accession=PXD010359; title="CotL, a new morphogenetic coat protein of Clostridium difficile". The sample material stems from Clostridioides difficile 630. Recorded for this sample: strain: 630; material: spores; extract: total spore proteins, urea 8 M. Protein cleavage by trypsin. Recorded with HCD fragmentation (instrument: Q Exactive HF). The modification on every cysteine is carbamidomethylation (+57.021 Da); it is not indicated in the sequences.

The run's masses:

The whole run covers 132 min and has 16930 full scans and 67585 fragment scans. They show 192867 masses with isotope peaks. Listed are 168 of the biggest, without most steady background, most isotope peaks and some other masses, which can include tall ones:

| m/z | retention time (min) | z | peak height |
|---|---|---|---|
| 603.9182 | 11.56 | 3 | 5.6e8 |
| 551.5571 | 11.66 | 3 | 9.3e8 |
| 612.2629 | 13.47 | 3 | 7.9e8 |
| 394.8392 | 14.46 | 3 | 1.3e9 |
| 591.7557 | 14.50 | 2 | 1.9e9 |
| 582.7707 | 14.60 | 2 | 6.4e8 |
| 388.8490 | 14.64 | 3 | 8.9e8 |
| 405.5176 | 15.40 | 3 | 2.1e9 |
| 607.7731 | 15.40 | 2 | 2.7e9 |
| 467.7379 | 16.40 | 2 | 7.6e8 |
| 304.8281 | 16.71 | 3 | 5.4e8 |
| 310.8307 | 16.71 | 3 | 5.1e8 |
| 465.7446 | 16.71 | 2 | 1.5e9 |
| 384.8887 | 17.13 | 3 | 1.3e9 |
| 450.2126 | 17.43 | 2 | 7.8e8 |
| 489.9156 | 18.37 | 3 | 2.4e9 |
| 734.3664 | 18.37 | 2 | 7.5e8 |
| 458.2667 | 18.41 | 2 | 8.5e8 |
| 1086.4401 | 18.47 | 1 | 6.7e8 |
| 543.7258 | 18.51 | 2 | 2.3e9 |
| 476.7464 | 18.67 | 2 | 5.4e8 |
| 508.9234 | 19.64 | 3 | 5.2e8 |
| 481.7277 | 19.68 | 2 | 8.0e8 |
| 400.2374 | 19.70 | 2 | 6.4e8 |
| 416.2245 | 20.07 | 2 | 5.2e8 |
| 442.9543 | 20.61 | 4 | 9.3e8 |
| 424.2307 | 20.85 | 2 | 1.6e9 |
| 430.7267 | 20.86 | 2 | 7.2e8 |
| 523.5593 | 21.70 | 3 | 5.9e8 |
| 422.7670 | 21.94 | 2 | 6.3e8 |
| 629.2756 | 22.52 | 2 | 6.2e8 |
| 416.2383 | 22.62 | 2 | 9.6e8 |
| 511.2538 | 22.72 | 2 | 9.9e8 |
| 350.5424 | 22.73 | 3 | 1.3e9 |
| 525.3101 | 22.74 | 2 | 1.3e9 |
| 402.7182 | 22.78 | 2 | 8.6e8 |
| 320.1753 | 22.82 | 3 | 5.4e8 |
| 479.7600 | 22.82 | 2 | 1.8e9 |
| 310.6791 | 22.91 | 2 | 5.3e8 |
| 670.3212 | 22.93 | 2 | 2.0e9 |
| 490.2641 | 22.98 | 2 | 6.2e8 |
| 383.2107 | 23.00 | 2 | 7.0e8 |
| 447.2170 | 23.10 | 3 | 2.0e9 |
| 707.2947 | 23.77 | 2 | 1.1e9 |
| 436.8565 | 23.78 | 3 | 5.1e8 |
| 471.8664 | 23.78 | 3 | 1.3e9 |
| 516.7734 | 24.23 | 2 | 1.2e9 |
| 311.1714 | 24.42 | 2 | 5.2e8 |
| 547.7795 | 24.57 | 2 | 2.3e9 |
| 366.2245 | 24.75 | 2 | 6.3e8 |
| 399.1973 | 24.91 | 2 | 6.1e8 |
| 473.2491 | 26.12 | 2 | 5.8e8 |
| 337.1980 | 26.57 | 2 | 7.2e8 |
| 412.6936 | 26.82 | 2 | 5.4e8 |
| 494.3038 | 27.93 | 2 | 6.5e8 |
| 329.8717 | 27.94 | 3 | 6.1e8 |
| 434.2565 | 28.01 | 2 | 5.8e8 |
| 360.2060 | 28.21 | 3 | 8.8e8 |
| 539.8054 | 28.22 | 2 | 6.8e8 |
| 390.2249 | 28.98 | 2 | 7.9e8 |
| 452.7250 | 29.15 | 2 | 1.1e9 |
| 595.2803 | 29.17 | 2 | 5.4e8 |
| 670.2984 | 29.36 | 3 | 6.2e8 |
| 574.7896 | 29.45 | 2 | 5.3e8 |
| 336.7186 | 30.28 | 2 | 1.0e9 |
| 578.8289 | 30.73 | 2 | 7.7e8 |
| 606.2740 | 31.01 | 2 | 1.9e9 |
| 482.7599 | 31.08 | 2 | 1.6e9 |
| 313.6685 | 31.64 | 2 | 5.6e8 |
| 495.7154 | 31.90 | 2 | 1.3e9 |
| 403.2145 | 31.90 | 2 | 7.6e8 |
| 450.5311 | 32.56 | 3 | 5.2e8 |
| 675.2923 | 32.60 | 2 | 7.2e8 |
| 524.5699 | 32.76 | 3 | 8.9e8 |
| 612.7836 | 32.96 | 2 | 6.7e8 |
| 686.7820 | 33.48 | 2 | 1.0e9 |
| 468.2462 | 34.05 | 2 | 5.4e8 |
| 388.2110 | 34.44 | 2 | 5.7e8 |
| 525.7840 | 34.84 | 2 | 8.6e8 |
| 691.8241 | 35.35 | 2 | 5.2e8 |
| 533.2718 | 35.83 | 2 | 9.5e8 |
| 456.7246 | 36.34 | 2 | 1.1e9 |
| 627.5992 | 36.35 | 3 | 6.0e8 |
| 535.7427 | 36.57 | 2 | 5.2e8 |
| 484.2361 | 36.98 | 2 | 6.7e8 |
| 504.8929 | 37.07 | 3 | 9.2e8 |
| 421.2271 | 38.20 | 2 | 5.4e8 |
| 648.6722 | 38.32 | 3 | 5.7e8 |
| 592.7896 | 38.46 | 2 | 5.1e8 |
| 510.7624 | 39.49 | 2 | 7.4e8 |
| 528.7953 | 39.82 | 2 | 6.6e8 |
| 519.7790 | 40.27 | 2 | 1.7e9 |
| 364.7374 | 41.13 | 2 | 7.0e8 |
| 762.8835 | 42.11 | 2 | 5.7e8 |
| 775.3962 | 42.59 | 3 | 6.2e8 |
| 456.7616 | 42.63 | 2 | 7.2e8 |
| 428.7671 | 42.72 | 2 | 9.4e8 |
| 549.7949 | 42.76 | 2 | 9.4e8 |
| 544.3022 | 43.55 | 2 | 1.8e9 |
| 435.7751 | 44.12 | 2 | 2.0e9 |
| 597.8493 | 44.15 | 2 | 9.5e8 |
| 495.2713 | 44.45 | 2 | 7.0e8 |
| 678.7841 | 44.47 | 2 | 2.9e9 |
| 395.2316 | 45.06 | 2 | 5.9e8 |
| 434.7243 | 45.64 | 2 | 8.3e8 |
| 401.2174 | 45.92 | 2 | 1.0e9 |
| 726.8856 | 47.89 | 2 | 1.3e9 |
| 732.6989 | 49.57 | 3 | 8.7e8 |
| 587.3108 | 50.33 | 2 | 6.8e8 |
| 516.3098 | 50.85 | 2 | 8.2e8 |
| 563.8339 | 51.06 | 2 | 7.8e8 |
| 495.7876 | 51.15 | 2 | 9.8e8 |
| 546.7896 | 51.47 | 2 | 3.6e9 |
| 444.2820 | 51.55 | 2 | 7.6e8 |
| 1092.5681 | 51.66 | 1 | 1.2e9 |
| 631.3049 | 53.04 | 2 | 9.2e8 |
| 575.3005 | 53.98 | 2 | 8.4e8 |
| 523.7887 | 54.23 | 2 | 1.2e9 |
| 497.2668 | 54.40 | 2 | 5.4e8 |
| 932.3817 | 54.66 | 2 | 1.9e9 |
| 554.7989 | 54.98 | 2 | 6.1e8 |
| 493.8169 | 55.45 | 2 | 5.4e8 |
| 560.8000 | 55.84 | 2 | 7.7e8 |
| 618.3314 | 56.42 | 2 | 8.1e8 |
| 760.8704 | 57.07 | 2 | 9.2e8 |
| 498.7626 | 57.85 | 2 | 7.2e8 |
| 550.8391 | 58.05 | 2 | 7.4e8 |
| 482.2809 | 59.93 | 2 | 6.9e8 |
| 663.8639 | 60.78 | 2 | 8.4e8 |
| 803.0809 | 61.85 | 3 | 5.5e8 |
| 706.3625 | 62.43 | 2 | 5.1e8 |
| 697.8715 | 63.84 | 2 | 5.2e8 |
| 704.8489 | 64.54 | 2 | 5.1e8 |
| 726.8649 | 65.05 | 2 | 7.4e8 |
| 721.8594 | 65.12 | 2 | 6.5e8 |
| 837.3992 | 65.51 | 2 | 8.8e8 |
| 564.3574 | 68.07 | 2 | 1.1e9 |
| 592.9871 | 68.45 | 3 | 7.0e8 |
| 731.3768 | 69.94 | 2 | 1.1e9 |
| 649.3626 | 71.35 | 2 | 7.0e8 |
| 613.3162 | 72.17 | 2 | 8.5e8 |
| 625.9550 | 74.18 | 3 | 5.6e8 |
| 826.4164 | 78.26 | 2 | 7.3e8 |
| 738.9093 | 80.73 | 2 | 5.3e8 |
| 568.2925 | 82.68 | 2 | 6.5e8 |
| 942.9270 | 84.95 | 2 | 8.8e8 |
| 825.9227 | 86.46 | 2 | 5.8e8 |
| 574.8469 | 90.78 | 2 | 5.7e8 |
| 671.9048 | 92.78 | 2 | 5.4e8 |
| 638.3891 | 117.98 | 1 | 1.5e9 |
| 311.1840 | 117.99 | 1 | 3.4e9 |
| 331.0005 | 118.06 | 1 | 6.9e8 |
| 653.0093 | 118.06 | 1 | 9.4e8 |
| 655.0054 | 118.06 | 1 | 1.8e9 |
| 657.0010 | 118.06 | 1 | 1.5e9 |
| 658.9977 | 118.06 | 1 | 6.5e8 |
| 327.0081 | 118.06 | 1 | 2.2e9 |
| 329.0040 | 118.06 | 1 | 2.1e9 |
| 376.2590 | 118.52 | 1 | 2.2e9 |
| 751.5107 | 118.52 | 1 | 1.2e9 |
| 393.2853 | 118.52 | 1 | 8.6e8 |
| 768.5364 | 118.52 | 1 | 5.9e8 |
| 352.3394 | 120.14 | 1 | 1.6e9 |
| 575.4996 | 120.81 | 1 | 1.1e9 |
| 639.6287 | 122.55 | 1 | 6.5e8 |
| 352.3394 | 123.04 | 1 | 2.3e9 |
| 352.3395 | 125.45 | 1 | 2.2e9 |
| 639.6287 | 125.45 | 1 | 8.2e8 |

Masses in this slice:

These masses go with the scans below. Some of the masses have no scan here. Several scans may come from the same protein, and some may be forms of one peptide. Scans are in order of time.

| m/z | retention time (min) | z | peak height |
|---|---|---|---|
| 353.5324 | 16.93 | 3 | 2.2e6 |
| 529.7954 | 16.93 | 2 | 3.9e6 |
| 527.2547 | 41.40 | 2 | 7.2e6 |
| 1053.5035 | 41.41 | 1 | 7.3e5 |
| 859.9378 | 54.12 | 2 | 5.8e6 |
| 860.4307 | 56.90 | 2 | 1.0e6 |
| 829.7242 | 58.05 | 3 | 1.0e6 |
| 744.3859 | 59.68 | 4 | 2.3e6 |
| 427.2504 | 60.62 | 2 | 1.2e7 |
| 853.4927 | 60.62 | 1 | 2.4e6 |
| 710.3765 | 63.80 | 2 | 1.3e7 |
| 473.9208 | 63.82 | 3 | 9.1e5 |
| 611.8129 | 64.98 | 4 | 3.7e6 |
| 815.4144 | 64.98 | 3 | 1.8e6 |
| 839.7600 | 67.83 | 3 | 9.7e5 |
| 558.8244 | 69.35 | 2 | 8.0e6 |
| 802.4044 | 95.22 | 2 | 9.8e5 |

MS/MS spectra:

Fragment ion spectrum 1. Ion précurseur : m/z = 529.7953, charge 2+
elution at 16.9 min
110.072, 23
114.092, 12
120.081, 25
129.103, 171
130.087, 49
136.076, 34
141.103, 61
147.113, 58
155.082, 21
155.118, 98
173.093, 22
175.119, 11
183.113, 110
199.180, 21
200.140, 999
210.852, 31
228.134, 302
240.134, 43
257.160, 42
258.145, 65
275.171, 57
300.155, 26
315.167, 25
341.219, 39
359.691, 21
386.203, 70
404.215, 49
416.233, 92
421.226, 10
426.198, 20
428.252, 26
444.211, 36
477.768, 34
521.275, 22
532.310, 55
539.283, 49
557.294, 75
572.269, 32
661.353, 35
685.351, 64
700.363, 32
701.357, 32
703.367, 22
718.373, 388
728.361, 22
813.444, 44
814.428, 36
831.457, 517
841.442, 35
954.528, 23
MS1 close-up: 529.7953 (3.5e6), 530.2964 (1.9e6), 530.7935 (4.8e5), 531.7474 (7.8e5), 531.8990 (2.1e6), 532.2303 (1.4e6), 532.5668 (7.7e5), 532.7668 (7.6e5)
Annotation: 129.103 y1-H2O | 130.087 y1-NH3 | 147.113 y1 | 200.140 a2 | 228.134 b2 | 257.160 y2-H2O | 258.145 y2-NH3 | 275.171 y2 | 300.155 IGE internal | 315.167 GEK internal | 341.219 b3 | 359.691 y6++ | 386.203 y3-H2O | 404.215 y3 | 416.233 y7++ | 428.252 IGEK internal | 444.211 GEKE internal | 532.310 y4 | 661.353 y5 | 700.363 y6-H2O | 718.373 y6 | 813.444 y7-H2O | 814.428 y7-NH3 | 831.457 y7
Best candidate: NIIGEKEQK
Probability: 0.99
Close rivals: none found

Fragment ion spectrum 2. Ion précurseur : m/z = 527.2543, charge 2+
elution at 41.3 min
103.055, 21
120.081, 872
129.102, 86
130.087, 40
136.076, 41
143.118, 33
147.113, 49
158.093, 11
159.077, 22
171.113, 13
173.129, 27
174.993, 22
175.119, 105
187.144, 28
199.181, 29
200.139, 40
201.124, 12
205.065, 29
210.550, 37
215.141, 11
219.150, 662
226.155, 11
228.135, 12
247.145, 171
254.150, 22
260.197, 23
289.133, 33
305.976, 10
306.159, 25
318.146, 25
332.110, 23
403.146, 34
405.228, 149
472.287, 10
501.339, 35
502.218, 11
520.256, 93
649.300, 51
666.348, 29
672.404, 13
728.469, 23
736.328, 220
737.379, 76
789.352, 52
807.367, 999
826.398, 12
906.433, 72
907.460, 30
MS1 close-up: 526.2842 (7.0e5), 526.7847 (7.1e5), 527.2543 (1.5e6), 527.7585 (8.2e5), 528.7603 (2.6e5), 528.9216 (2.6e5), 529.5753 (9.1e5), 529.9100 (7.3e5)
Annotation: 120.081 immonium F | 143.118 VA-CO internal | 158.093 y1-NH3 | 159.077 AS internal | 171.113 VA internal | 175.119 y1 | 219.150 a2 | 247.145 b2 | 289.133 y2-NH3 | 306.159 y2 | 332.110 SED internal | 403.146 ASED internal | 405.228 y3 | 520.256 y4 | 649.300 y5 | 736.328 y6 | 789.352 y7-H2O | 807.367 y7 | 906.433 y8
Best candidate: FVASEDVMR
Probability: 0.99
Close rivals: none found

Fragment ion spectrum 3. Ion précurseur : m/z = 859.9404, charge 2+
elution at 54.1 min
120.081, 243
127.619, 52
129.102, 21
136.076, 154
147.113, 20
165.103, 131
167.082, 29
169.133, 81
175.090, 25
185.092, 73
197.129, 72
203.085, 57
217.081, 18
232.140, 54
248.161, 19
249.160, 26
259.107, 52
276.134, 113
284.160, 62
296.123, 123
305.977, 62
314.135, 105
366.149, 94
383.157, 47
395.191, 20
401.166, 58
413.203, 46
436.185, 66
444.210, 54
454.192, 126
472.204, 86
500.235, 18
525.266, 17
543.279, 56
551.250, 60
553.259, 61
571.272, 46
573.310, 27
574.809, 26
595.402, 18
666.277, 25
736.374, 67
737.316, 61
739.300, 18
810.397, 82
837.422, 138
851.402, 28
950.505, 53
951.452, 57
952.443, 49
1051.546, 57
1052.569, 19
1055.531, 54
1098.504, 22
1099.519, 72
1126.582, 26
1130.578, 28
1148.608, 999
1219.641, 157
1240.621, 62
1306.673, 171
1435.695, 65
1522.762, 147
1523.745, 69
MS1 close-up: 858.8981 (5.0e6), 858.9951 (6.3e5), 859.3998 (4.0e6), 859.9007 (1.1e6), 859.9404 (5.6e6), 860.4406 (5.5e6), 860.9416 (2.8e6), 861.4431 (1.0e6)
Annotation: 136.076 immonium Y | 167.082 PS-H2O internal | 169.133 a2 | 185.092 PS internal | 197.129 b2 | 217.081 SE internal | 232.140 y2 | 284.160 b3 | 296.123 PSE-H2O internal | 314.135 PSE internal | 395.191 b4-H2O | 401.166 PSES internal | 413.203 b4 | 472.204 PSESA internal | 500.235 b5 | 543.279 a6 | 553.259 b6-H2O | 571.272 b6 | 573.310 y5 | 574.809 y10++ | 736.374 y6 | 810.397 y15++ | 837.422 y7 | 950.505 y8 | 1051.546 y9 | 1148.608 y10 | 1219.641 y11 | 1306.673 y12 | 1522.762 y14
Best candidate: VPSESAPTLTYNNIGR
Probability: 0.99
Close rivals: none found

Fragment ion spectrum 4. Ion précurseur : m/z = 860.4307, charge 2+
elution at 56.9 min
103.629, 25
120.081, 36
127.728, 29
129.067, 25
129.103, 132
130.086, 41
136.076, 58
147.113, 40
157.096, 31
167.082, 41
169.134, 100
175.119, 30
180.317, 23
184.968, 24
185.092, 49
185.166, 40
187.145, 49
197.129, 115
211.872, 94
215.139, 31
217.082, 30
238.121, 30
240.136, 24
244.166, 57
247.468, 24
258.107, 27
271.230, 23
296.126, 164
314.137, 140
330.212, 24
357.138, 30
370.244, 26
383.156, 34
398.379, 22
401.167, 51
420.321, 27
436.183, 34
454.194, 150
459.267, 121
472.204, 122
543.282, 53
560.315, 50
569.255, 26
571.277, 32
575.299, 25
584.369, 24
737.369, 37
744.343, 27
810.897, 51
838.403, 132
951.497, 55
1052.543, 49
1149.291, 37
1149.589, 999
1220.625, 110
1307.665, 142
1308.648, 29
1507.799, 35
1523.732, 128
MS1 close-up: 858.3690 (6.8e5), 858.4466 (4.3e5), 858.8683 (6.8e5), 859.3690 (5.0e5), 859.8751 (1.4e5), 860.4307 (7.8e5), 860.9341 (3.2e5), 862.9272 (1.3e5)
Relative to scan 3, the neutral mass is about 0.98 Da heavier. Recurring here: that scan's b2 and b6. Moved by the same mass: scan 3's y6 to 737.369, y7 to 838.403, y8 to 951.497, y9 to 1052.543, y10 to 1149.589.
Annotation: 136.076 immonium Y | 157.096 PS-CO internal | 167.082 PS-H2O internal | 169.134 a2 | 175.119 y1 | 185.092 PS internal | 187.145 TL-CO internal | 197.129 b2 | 215.139 TL internal | 217.082 SE internal | 296.126 PSE-H2O internal | 314.137 PSE internal | 401.167 PSES internal | 459.267 y4 | 472.204 PSESA internal | 543.282 a6 | 569.255 PSESAP internal | 571.277 b6 | 575.299 y10++ | 737.369 y6 | 810.897 y15++ | 838.403 y7 | 951.497 y8 | 1052.543 y9 | 1149.589 y10 | 1220.625 y11 | 1307.665 y12 | 1523.732 y14
Best candidate: VPSESAPTLTYN(deam)NIGR
Probability: 0.95
Close rivals: none found

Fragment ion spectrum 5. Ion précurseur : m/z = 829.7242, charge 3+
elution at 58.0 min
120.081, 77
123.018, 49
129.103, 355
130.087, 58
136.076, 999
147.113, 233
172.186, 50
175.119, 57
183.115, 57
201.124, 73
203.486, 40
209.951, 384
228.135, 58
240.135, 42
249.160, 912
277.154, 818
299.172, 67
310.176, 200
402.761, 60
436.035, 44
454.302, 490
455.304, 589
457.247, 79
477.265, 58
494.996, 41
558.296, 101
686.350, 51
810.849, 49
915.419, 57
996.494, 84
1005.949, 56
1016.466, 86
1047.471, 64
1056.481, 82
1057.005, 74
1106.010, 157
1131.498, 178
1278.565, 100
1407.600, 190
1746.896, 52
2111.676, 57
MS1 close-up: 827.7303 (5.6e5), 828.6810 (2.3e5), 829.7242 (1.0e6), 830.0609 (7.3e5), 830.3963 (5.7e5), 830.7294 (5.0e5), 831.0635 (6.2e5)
Annotation: 120.081 immonium F | 129.103 y1-H2O | 130.087 y1-NH3 | 136.076 immonium Y | 147.113 y1 | 183.115 VT-H2O internal | 201.124 VT internal | 249.160 a2 | 277.154 b2 | 310.176 y2 | 457.247 y3 | 477.265 b4 | 558.296 y4 | 686.350 y5 | 915.419 y7 | 1005.949 y17++ | 1016.466 y8 | 1047.471 y18-H2O++ | 1056.481 y18++ | 1106.010 y19++ | 1131.498 y9 | 1278.565 y10 | 1407.600 y11
Best candidate: LYVTSTSAKEEFDTNDQTFYK
Probability: 0.99
Close rivals: none found

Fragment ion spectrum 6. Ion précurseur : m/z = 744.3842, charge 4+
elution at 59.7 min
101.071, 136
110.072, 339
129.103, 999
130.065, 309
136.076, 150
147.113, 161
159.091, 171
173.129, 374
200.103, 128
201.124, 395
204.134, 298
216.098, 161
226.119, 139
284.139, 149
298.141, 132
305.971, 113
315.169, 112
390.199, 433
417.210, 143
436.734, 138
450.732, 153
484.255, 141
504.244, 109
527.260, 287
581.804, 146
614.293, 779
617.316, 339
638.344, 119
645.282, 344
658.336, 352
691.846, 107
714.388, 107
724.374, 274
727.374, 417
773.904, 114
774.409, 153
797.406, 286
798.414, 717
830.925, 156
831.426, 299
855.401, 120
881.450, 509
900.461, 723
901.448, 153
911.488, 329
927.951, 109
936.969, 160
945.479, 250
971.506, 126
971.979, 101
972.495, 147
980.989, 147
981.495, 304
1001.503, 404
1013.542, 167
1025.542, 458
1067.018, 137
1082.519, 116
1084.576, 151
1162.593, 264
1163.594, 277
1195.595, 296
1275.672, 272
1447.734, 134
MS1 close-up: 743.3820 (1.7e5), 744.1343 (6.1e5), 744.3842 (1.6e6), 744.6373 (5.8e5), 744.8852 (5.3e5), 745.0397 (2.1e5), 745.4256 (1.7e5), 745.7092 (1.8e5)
Annotation: 101.071 immonium Q | 110.072 immonium H | 129.103 y1-H2O | 147.113 y1 | 159.091 immonium W | 173.129 a2 | 200.103 AQ internal | 201.124 b2 | 204.134 y2 | 216.098 TN internal | 284.139 PW internal | 315.169 y3-H2O | 390.199 y4 | 417.210 SSNK internal | 450.732 b8++ | 484.255 SPWL internal | 527.260 y5 | 581.804 y11++ | 614.293 y6 | 638.344 y12++ | 714.388 b7 | 724.374 y14++ | 727.374 y7 | 773.904 y15++ | 774.409 y15++ isotope | 798.414 y8 | 830.925 y16++ | 831.426 y16++ isotope | 881.450 y17++ | 900.461 b8 | 911.488 y9 | 936.969 y18-NH3++ | 945.479 y18++ | 971.979 y19-H2O++ | 972.495 y19-NH3++ | 980.989 y19++ | 981.495 y19++ isotope | 1013.542 b9 | 1025.542 y10 | 1084.576 b10 | 1162.593 y11 | 1163.594 y11 isotope | 1275.672 y12 | 1447.734 y14
Best candidate: ISSNKSPWLAQTNVGDIHNIAISHGEGK selected as M+1
Probability: 0.99
Close rivals: none found

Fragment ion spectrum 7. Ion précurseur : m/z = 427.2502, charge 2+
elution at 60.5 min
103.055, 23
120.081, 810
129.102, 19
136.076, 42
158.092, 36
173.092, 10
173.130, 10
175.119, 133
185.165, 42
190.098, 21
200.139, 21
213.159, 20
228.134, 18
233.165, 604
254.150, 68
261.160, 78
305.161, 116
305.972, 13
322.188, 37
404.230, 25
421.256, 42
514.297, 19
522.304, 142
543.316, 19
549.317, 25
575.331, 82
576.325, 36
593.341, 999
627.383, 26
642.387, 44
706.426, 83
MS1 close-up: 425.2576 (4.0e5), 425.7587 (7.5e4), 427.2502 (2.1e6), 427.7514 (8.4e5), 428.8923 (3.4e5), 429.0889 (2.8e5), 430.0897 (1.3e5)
Annotation: 120.081 immonium F | 158.092 y1-NH3 | 173.092 AT internal | 175.119 y1 | 233.165 a2 | 261.160 b2 | 305.161 y2-NH3 | 322.188 y2 | 404.230 y3-NH3 | 421.256 y3 | 522.304 y4 | 575.331 y5-H2O | 593.341 y5 | 706.426 y6
Best candidate: FIATVFR
Probability: 0.99
Close rivals: none found

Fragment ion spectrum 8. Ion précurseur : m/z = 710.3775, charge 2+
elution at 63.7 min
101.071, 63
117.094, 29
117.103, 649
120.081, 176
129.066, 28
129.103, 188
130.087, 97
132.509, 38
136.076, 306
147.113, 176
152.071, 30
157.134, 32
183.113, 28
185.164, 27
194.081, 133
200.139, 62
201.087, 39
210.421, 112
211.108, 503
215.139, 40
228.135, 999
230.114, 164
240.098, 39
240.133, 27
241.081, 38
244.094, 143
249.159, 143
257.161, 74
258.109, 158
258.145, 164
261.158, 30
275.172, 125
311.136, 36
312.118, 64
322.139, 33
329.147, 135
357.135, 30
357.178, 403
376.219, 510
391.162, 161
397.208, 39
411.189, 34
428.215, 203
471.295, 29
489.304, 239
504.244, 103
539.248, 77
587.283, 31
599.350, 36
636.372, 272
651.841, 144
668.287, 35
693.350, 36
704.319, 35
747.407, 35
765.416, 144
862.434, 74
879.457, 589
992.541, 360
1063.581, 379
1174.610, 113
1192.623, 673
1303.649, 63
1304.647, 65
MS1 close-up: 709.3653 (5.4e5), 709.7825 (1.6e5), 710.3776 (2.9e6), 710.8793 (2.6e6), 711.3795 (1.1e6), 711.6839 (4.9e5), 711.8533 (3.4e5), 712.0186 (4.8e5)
Annotation: 101.071 immonium Q | 120.081 immonium F | 129.103 y1-H2O | 130.087 y1-NH3 | 147.113 y1 | 200.139 a2 | 201.087 EA internal | 211.108 b2-NH3 | 215.139 LT internal | 228.135 b2 | 230.114 TQ internal | 240.098 QE-H2O internal | 244.094 NE internal | 257.161 y2-H2O | 258.109 QE internal | 258.145 y2-NH3 | 261.158 FL internal | 275.172 y2 | 311.136 QEA-H2O internal | 329.147 QEA internal | 357.178 b3 | 376.219 y3 | 391.162 NEF internal | 411.189 b4-NH3 | 428.215 b4 | 471.295 y4-H2O | 489.304 y4 | 504.244 INEF internal | 636.372 y5 | 651.841 y11-H2O++ | 747.407 y6-H2O | 765.416 y6 | 862.434 y7-NH3 | 879.457 y7 | 992.541 y8 | 1063.581 y9 | 1174.610 y10-H2O | 1192.623 y10 | 1303.649 y11-NH3 | 1304.647 y11-NH3 isotope
Best candidate: VQEAINEFLTQK
Probability: 0.99
Close rivals: none found

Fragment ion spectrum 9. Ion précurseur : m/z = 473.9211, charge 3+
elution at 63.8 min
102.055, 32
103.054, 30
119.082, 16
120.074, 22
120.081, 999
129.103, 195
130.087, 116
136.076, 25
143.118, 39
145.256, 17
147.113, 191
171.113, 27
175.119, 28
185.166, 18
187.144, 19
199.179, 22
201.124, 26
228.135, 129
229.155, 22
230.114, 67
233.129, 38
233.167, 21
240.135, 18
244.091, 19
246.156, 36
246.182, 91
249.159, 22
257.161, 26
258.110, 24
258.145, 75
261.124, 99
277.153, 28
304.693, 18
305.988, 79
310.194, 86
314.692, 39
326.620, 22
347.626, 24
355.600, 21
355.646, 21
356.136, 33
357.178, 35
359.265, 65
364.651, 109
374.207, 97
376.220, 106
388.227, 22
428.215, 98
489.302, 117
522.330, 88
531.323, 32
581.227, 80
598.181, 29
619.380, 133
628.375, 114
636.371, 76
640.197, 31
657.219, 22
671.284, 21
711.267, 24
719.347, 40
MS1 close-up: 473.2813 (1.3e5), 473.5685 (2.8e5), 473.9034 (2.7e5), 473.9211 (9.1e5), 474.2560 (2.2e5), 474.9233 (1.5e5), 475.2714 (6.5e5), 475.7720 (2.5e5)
The same neutral mass as scan 8, in a different charge state and at about the same time. Recurring here: scan 8's b2, b3, b4, y1, y3, y4 and y5.
Annotation: 102.055 immonium E | 120.081 immonium F | 129.103 y1-H2O | 130.087 y1-NH3 | 147.113 y1 | 228.135 b2 | 230.114 TQ internal | 244.091 NE internal | 257.161 y2-H2O | 258.110 QE internal | 258.145 y2-NH3 | 357.178 b3 | 374.207 y6-H2O++ | 376.220 y3 | 428.215 b4 | 489.302 y4 | 636.371 y5
Best candidate: VQEAINEFLTQK
Probability: 0.99
Close rivals: none found

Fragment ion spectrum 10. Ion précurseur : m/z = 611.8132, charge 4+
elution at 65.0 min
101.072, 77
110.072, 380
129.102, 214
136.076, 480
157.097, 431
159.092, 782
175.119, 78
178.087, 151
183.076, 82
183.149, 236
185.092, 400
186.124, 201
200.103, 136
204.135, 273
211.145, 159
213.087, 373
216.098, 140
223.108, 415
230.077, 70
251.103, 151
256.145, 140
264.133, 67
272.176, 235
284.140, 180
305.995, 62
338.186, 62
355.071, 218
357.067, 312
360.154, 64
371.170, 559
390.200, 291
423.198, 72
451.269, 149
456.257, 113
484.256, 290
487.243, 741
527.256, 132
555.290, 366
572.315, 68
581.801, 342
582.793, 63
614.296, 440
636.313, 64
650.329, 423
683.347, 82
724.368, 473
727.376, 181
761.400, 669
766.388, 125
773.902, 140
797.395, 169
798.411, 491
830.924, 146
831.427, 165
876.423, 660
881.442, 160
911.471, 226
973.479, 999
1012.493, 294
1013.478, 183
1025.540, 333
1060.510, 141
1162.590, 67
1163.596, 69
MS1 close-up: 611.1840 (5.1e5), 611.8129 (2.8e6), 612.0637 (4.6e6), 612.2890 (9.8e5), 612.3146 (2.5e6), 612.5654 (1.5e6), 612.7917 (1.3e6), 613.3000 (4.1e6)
Annotation: 101.072 immonium Q | 110.072 immonium H | 129.102 y1-H2O | 157.097 a2 | 159.092 immonium W | 185.092 b2 | 186.124 y2-H2O | 200.103 AQ internal | 204.135 y2 | 216.098 TN internal | 256.145 PW-CO internal | 264.133 y5++ | 284.140 PW internal | 371.170 b3 | 390.200 y4 | 423.198 GDIH internal | 456.257 y9++ | 484.256 b4 | 527.256 y5 | 555.290 b5 | 581.801 y11++ | 614.296 y6 | 683.347 b6 | 724.368 y14++ | 727.376 y7 | 766.388 b7-H2O | 773.902 y15++ | 798.411 y8 | 830.924 y16++ | 831.427 y16++ isotope | 881.442 y17++ | 1025.540 y10 | 1162.590 y11 | 1163.596 y11 isotope
Best candidate: SPWLAQTNVGDIHNIAISHGEGK
Probability: 0.99
Close rivals: none found
Probably mixed in: YSPDFYIYR (2+, m/z 612.29): 175.119 y1 | 251.103 b2 | 451.269 y3 | 761.400 y5 | 876.423 y6 | 973.479 y7 | 1060.510 y8

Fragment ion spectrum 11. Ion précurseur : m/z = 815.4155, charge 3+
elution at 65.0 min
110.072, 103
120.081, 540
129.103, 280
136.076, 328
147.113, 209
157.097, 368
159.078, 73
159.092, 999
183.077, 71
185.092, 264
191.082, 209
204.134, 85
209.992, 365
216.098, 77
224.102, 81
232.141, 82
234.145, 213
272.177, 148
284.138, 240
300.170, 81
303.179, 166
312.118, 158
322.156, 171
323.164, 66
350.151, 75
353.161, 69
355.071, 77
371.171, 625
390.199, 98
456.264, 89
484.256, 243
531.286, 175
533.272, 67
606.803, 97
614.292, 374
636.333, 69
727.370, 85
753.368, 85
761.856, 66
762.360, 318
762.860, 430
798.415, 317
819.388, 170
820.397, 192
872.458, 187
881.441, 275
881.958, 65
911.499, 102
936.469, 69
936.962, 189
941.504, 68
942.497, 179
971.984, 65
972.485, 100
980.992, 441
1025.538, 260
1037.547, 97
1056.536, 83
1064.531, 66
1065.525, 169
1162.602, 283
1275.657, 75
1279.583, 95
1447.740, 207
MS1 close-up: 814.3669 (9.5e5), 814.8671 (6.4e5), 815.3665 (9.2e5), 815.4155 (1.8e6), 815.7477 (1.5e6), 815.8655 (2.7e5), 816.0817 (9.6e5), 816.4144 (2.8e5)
The same neutral mass as scan 10, in a different charge state and at about the same time. The peaks in common include that scan's y2, y4, y6, y7, y8, y10, y11 and y17++.
Annotation: 110.072 immonium H | 129.103 y1-H2O | 147.113 y1 | 157.097 a2 | 159.092 immonium W | 185.092 b2 | 204.134 y2 | 216.098 TN internal | 272.177 WL-CO internal | 284.138 PW internal | 300.170 WL internal | 353.161 b3-H2O | 371.171 b3 | 390.199 y4 | 456.264 a4 | 484.256 b4 | 614.292 y6 | 727.370 y7 | 798.415 y8 | 872.458 y17-H2O++ | 881.441 y17++ | 911.499 y9 | 936.469 y18-H2O++ | 936.962 y18-NH3++ | 971.984 y19-H2O++ | 972.485 y19-NH3++ | 980.992 y19++ | 1025.538 y10 | 1037.547 y20++ | 1056.536 b20++ | 1162.602 y11 | 1275.657 y12 | 1447.740 y14
Best candidate: SPWLAQTNVGDIHNIAISHGEGK
Probability: 0.99
Close rivals: none found

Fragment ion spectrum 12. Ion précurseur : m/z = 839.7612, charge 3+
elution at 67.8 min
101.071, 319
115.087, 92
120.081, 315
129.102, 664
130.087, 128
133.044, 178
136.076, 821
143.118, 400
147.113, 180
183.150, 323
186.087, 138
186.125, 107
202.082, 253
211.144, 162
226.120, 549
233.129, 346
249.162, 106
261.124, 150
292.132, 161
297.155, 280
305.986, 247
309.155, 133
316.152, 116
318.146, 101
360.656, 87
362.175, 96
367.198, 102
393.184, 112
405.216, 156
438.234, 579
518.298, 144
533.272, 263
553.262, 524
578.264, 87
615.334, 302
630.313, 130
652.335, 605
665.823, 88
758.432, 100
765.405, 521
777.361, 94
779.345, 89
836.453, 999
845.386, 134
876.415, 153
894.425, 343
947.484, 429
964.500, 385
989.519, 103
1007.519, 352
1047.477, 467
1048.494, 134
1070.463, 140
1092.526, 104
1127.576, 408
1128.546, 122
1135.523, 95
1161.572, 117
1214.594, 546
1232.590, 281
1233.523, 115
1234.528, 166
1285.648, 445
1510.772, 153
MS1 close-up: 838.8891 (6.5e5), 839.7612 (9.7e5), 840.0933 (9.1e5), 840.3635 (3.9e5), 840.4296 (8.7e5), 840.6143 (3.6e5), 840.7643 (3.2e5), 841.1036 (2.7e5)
Annotation: 101.071 immonium Q | 129.102 y1-H2O | 130.087 y1-NH3 | 136.076 immonium Y | 147.113 y1 | 183.150 a2 | 211.144 b2 | 226.120 PQ internal | 233.129 PY-CO internal | 261.124 PY internal | 292.132 YQ internal | 297.155 PQA internal | 318.146 PYG internal | 367.198 y3 | 438.234 y4 | 533.272 PYGSK internal | 553.262 y5 | 652.335 y6 | 765.405 y7 | 836.453 y8 | 947.484 y9-NH3 | 964.500 y9 | 989.519 b9-H2O | 1007.519 b9 | 1127.576 y10 | 1214.594 y11 | 1285.648 y12 | 1510.772 y14
Best candidate: IPYGSKPYTPQASYQALVDAGYK
Probability: 0.99
Close rivals: none found

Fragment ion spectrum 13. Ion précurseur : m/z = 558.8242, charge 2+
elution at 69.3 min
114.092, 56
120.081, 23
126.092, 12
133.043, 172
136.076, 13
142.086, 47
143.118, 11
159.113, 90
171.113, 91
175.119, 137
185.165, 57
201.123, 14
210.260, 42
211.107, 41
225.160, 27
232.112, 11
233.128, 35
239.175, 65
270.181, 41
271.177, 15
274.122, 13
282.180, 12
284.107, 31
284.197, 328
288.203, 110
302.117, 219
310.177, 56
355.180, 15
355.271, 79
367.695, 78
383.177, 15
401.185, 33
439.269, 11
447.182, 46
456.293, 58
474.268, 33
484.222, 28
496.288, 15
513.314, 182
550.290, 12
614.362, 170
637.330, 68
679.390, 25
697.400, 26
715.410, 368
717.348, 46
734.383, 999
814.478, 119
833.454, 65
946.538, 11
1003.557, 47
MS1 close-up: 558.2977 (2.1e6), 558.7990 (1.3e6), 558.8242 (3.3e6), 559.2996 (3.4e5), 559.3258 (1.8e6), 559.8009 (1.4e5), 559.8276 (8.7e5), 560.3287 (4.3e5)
Annotation: 136.076 immonium Y | 143.118 a2 | 171.113 b2 | 175.119 y1 | 270.181 GLV internal | 271.177 y2-NH3 | 284.197 b3 | 288.203 y2 | 367.695 y6++ | 474.268 y4 | 637.330 y5 | 734.383 y6 | 833.454 y7 | 946.538 y8 | 1003.557 y9
Best candidate: LGLVPYGEIR
Probability: 0.99
Close rivals: none found

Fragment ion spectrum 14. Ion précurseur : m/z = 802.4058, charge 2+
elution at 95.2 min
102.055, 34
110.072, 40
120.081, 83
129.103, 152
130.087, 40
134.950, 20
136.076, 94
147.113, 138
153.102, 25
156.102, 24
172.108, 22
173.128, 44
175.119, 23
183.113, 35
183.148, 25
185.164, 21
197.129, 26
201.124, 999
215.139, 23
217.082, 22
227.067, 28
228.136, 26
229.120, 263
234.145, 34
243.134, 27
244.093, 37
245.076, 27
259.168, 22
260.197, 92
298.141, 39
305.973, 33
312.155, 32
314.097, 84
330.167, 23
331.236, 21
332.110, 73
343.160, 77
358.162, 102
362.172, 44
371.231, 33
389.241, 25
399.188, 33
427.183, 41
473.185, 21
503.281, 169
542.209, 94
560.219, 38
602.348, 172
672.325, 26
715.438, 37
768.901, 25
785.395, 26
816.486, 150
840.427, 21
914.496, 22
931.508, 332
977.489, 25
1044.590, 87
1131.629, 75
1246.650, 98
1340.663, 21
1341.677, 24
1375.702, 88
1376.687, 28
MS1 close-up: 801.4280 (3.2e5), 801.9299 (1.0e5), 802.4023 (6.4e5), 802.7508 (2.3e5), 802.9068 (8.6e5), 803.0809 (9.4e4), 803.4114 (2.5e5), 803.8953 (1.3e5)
Annotation: 102.055 immonium E | 129.103 y1-H2O | 130.087 y1-NH3 | 147.113 y1 | 197.129 TI-H2O internal | 201.124 a2 | 215.139 TI internal | 217.082 DT internal | 227.067 ED-H2O internal | 229.120 b2 | 243.134 IE internal | 244.093 NE internal | 245.076 ED internal | 260.197 y2 | 314.097 EDS-H2O internal | 330.167 a3 | 332.110 EDS internal | 343.160 VNE internal | 358.162 b3 | 371.231 y3-H2O | 389.241 y3 | 473.185 b4 | 503.281 y4 | 542.209 b5-H2O | 560.219 b5 | 602.348 y5 | 715.438 y6 | 816.486 y7 | 914.496 y8-NH3 | 931.508 y8 | 1044.590 y9 | 1131.629 y10 | 1246.650 y11 | 1375.702 y12
Best candidate: DIEDSIDTIVNEIK
Probability: 0.99
Close rivals: none found

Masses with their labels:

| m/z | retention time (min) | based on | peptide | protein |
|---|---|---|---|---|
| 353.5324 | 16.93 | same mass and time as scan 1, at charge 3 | NIIGEKEQK | purL |
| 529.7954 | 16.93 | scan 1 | NIIGEKEQK | purL |
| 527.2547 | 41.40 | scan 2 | FVASEDVMR | purL |
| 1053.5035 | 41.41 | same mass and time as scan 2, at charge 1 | FVASEDVMR | purL |
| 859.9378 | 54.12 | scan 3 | VPSESAPTLTYNNIGR | purL |
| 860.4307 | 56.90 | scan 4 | VPSESAPTLTYN(deam)NIGR | purL |
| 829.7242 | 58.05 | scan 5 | LYVTSTSAKEEFDTNDQTFYK | Polysaccharide deacetylase (Q18C76) |
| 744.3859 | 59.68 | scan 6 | ISSNKSPWLAQTNVGDIHNIAISHGEGK selected as M+1 | purL |
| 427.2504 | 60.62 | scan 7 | FIATVFR | purL |
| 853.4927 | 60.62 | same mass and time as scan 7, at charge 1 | FIATVFR | purL |
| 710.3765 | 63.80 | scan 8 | VQEAINEFLTQK | purL |
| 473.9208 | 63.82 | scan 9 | VQEAINEFLTQK | purL |
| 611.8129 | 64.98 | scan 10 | SPWLAQTNVGDIHNIAISHGEGK | purL |
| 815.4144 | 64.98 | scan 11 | SPWLAQTNVGDIHNIAISHGEGK | purL |
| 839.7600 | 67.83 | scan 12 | IPYGSKPYTPQASYQALVDAGYK | Polysaccharide deacetylase (Q18C76) |
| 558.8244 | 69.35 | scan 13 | LGLVPYGEIR | purL |
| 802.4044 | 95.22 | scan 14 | DIEDSIDTIVNEIK | purL |

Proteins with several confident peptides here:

- Scans 1, 2, 3, 4, 6, 7, 8, 9, 10, 11, 13 and 14: 9 peptides of Phosphoribosylformylglycinamidine synthase (purL, Q18CW3). These scans cover residues 1044-1057, 1080-1086, 1090-1101, 1118-1143, 1153-1189 and 1250-1258 of its 1268 residues.
- Scans 5 and 12: 2 peptides of Polysaccharide deacetylase (CD630_15560, Q18C76). These scans cover residues 141-161 and 172-194 of its 277 residues.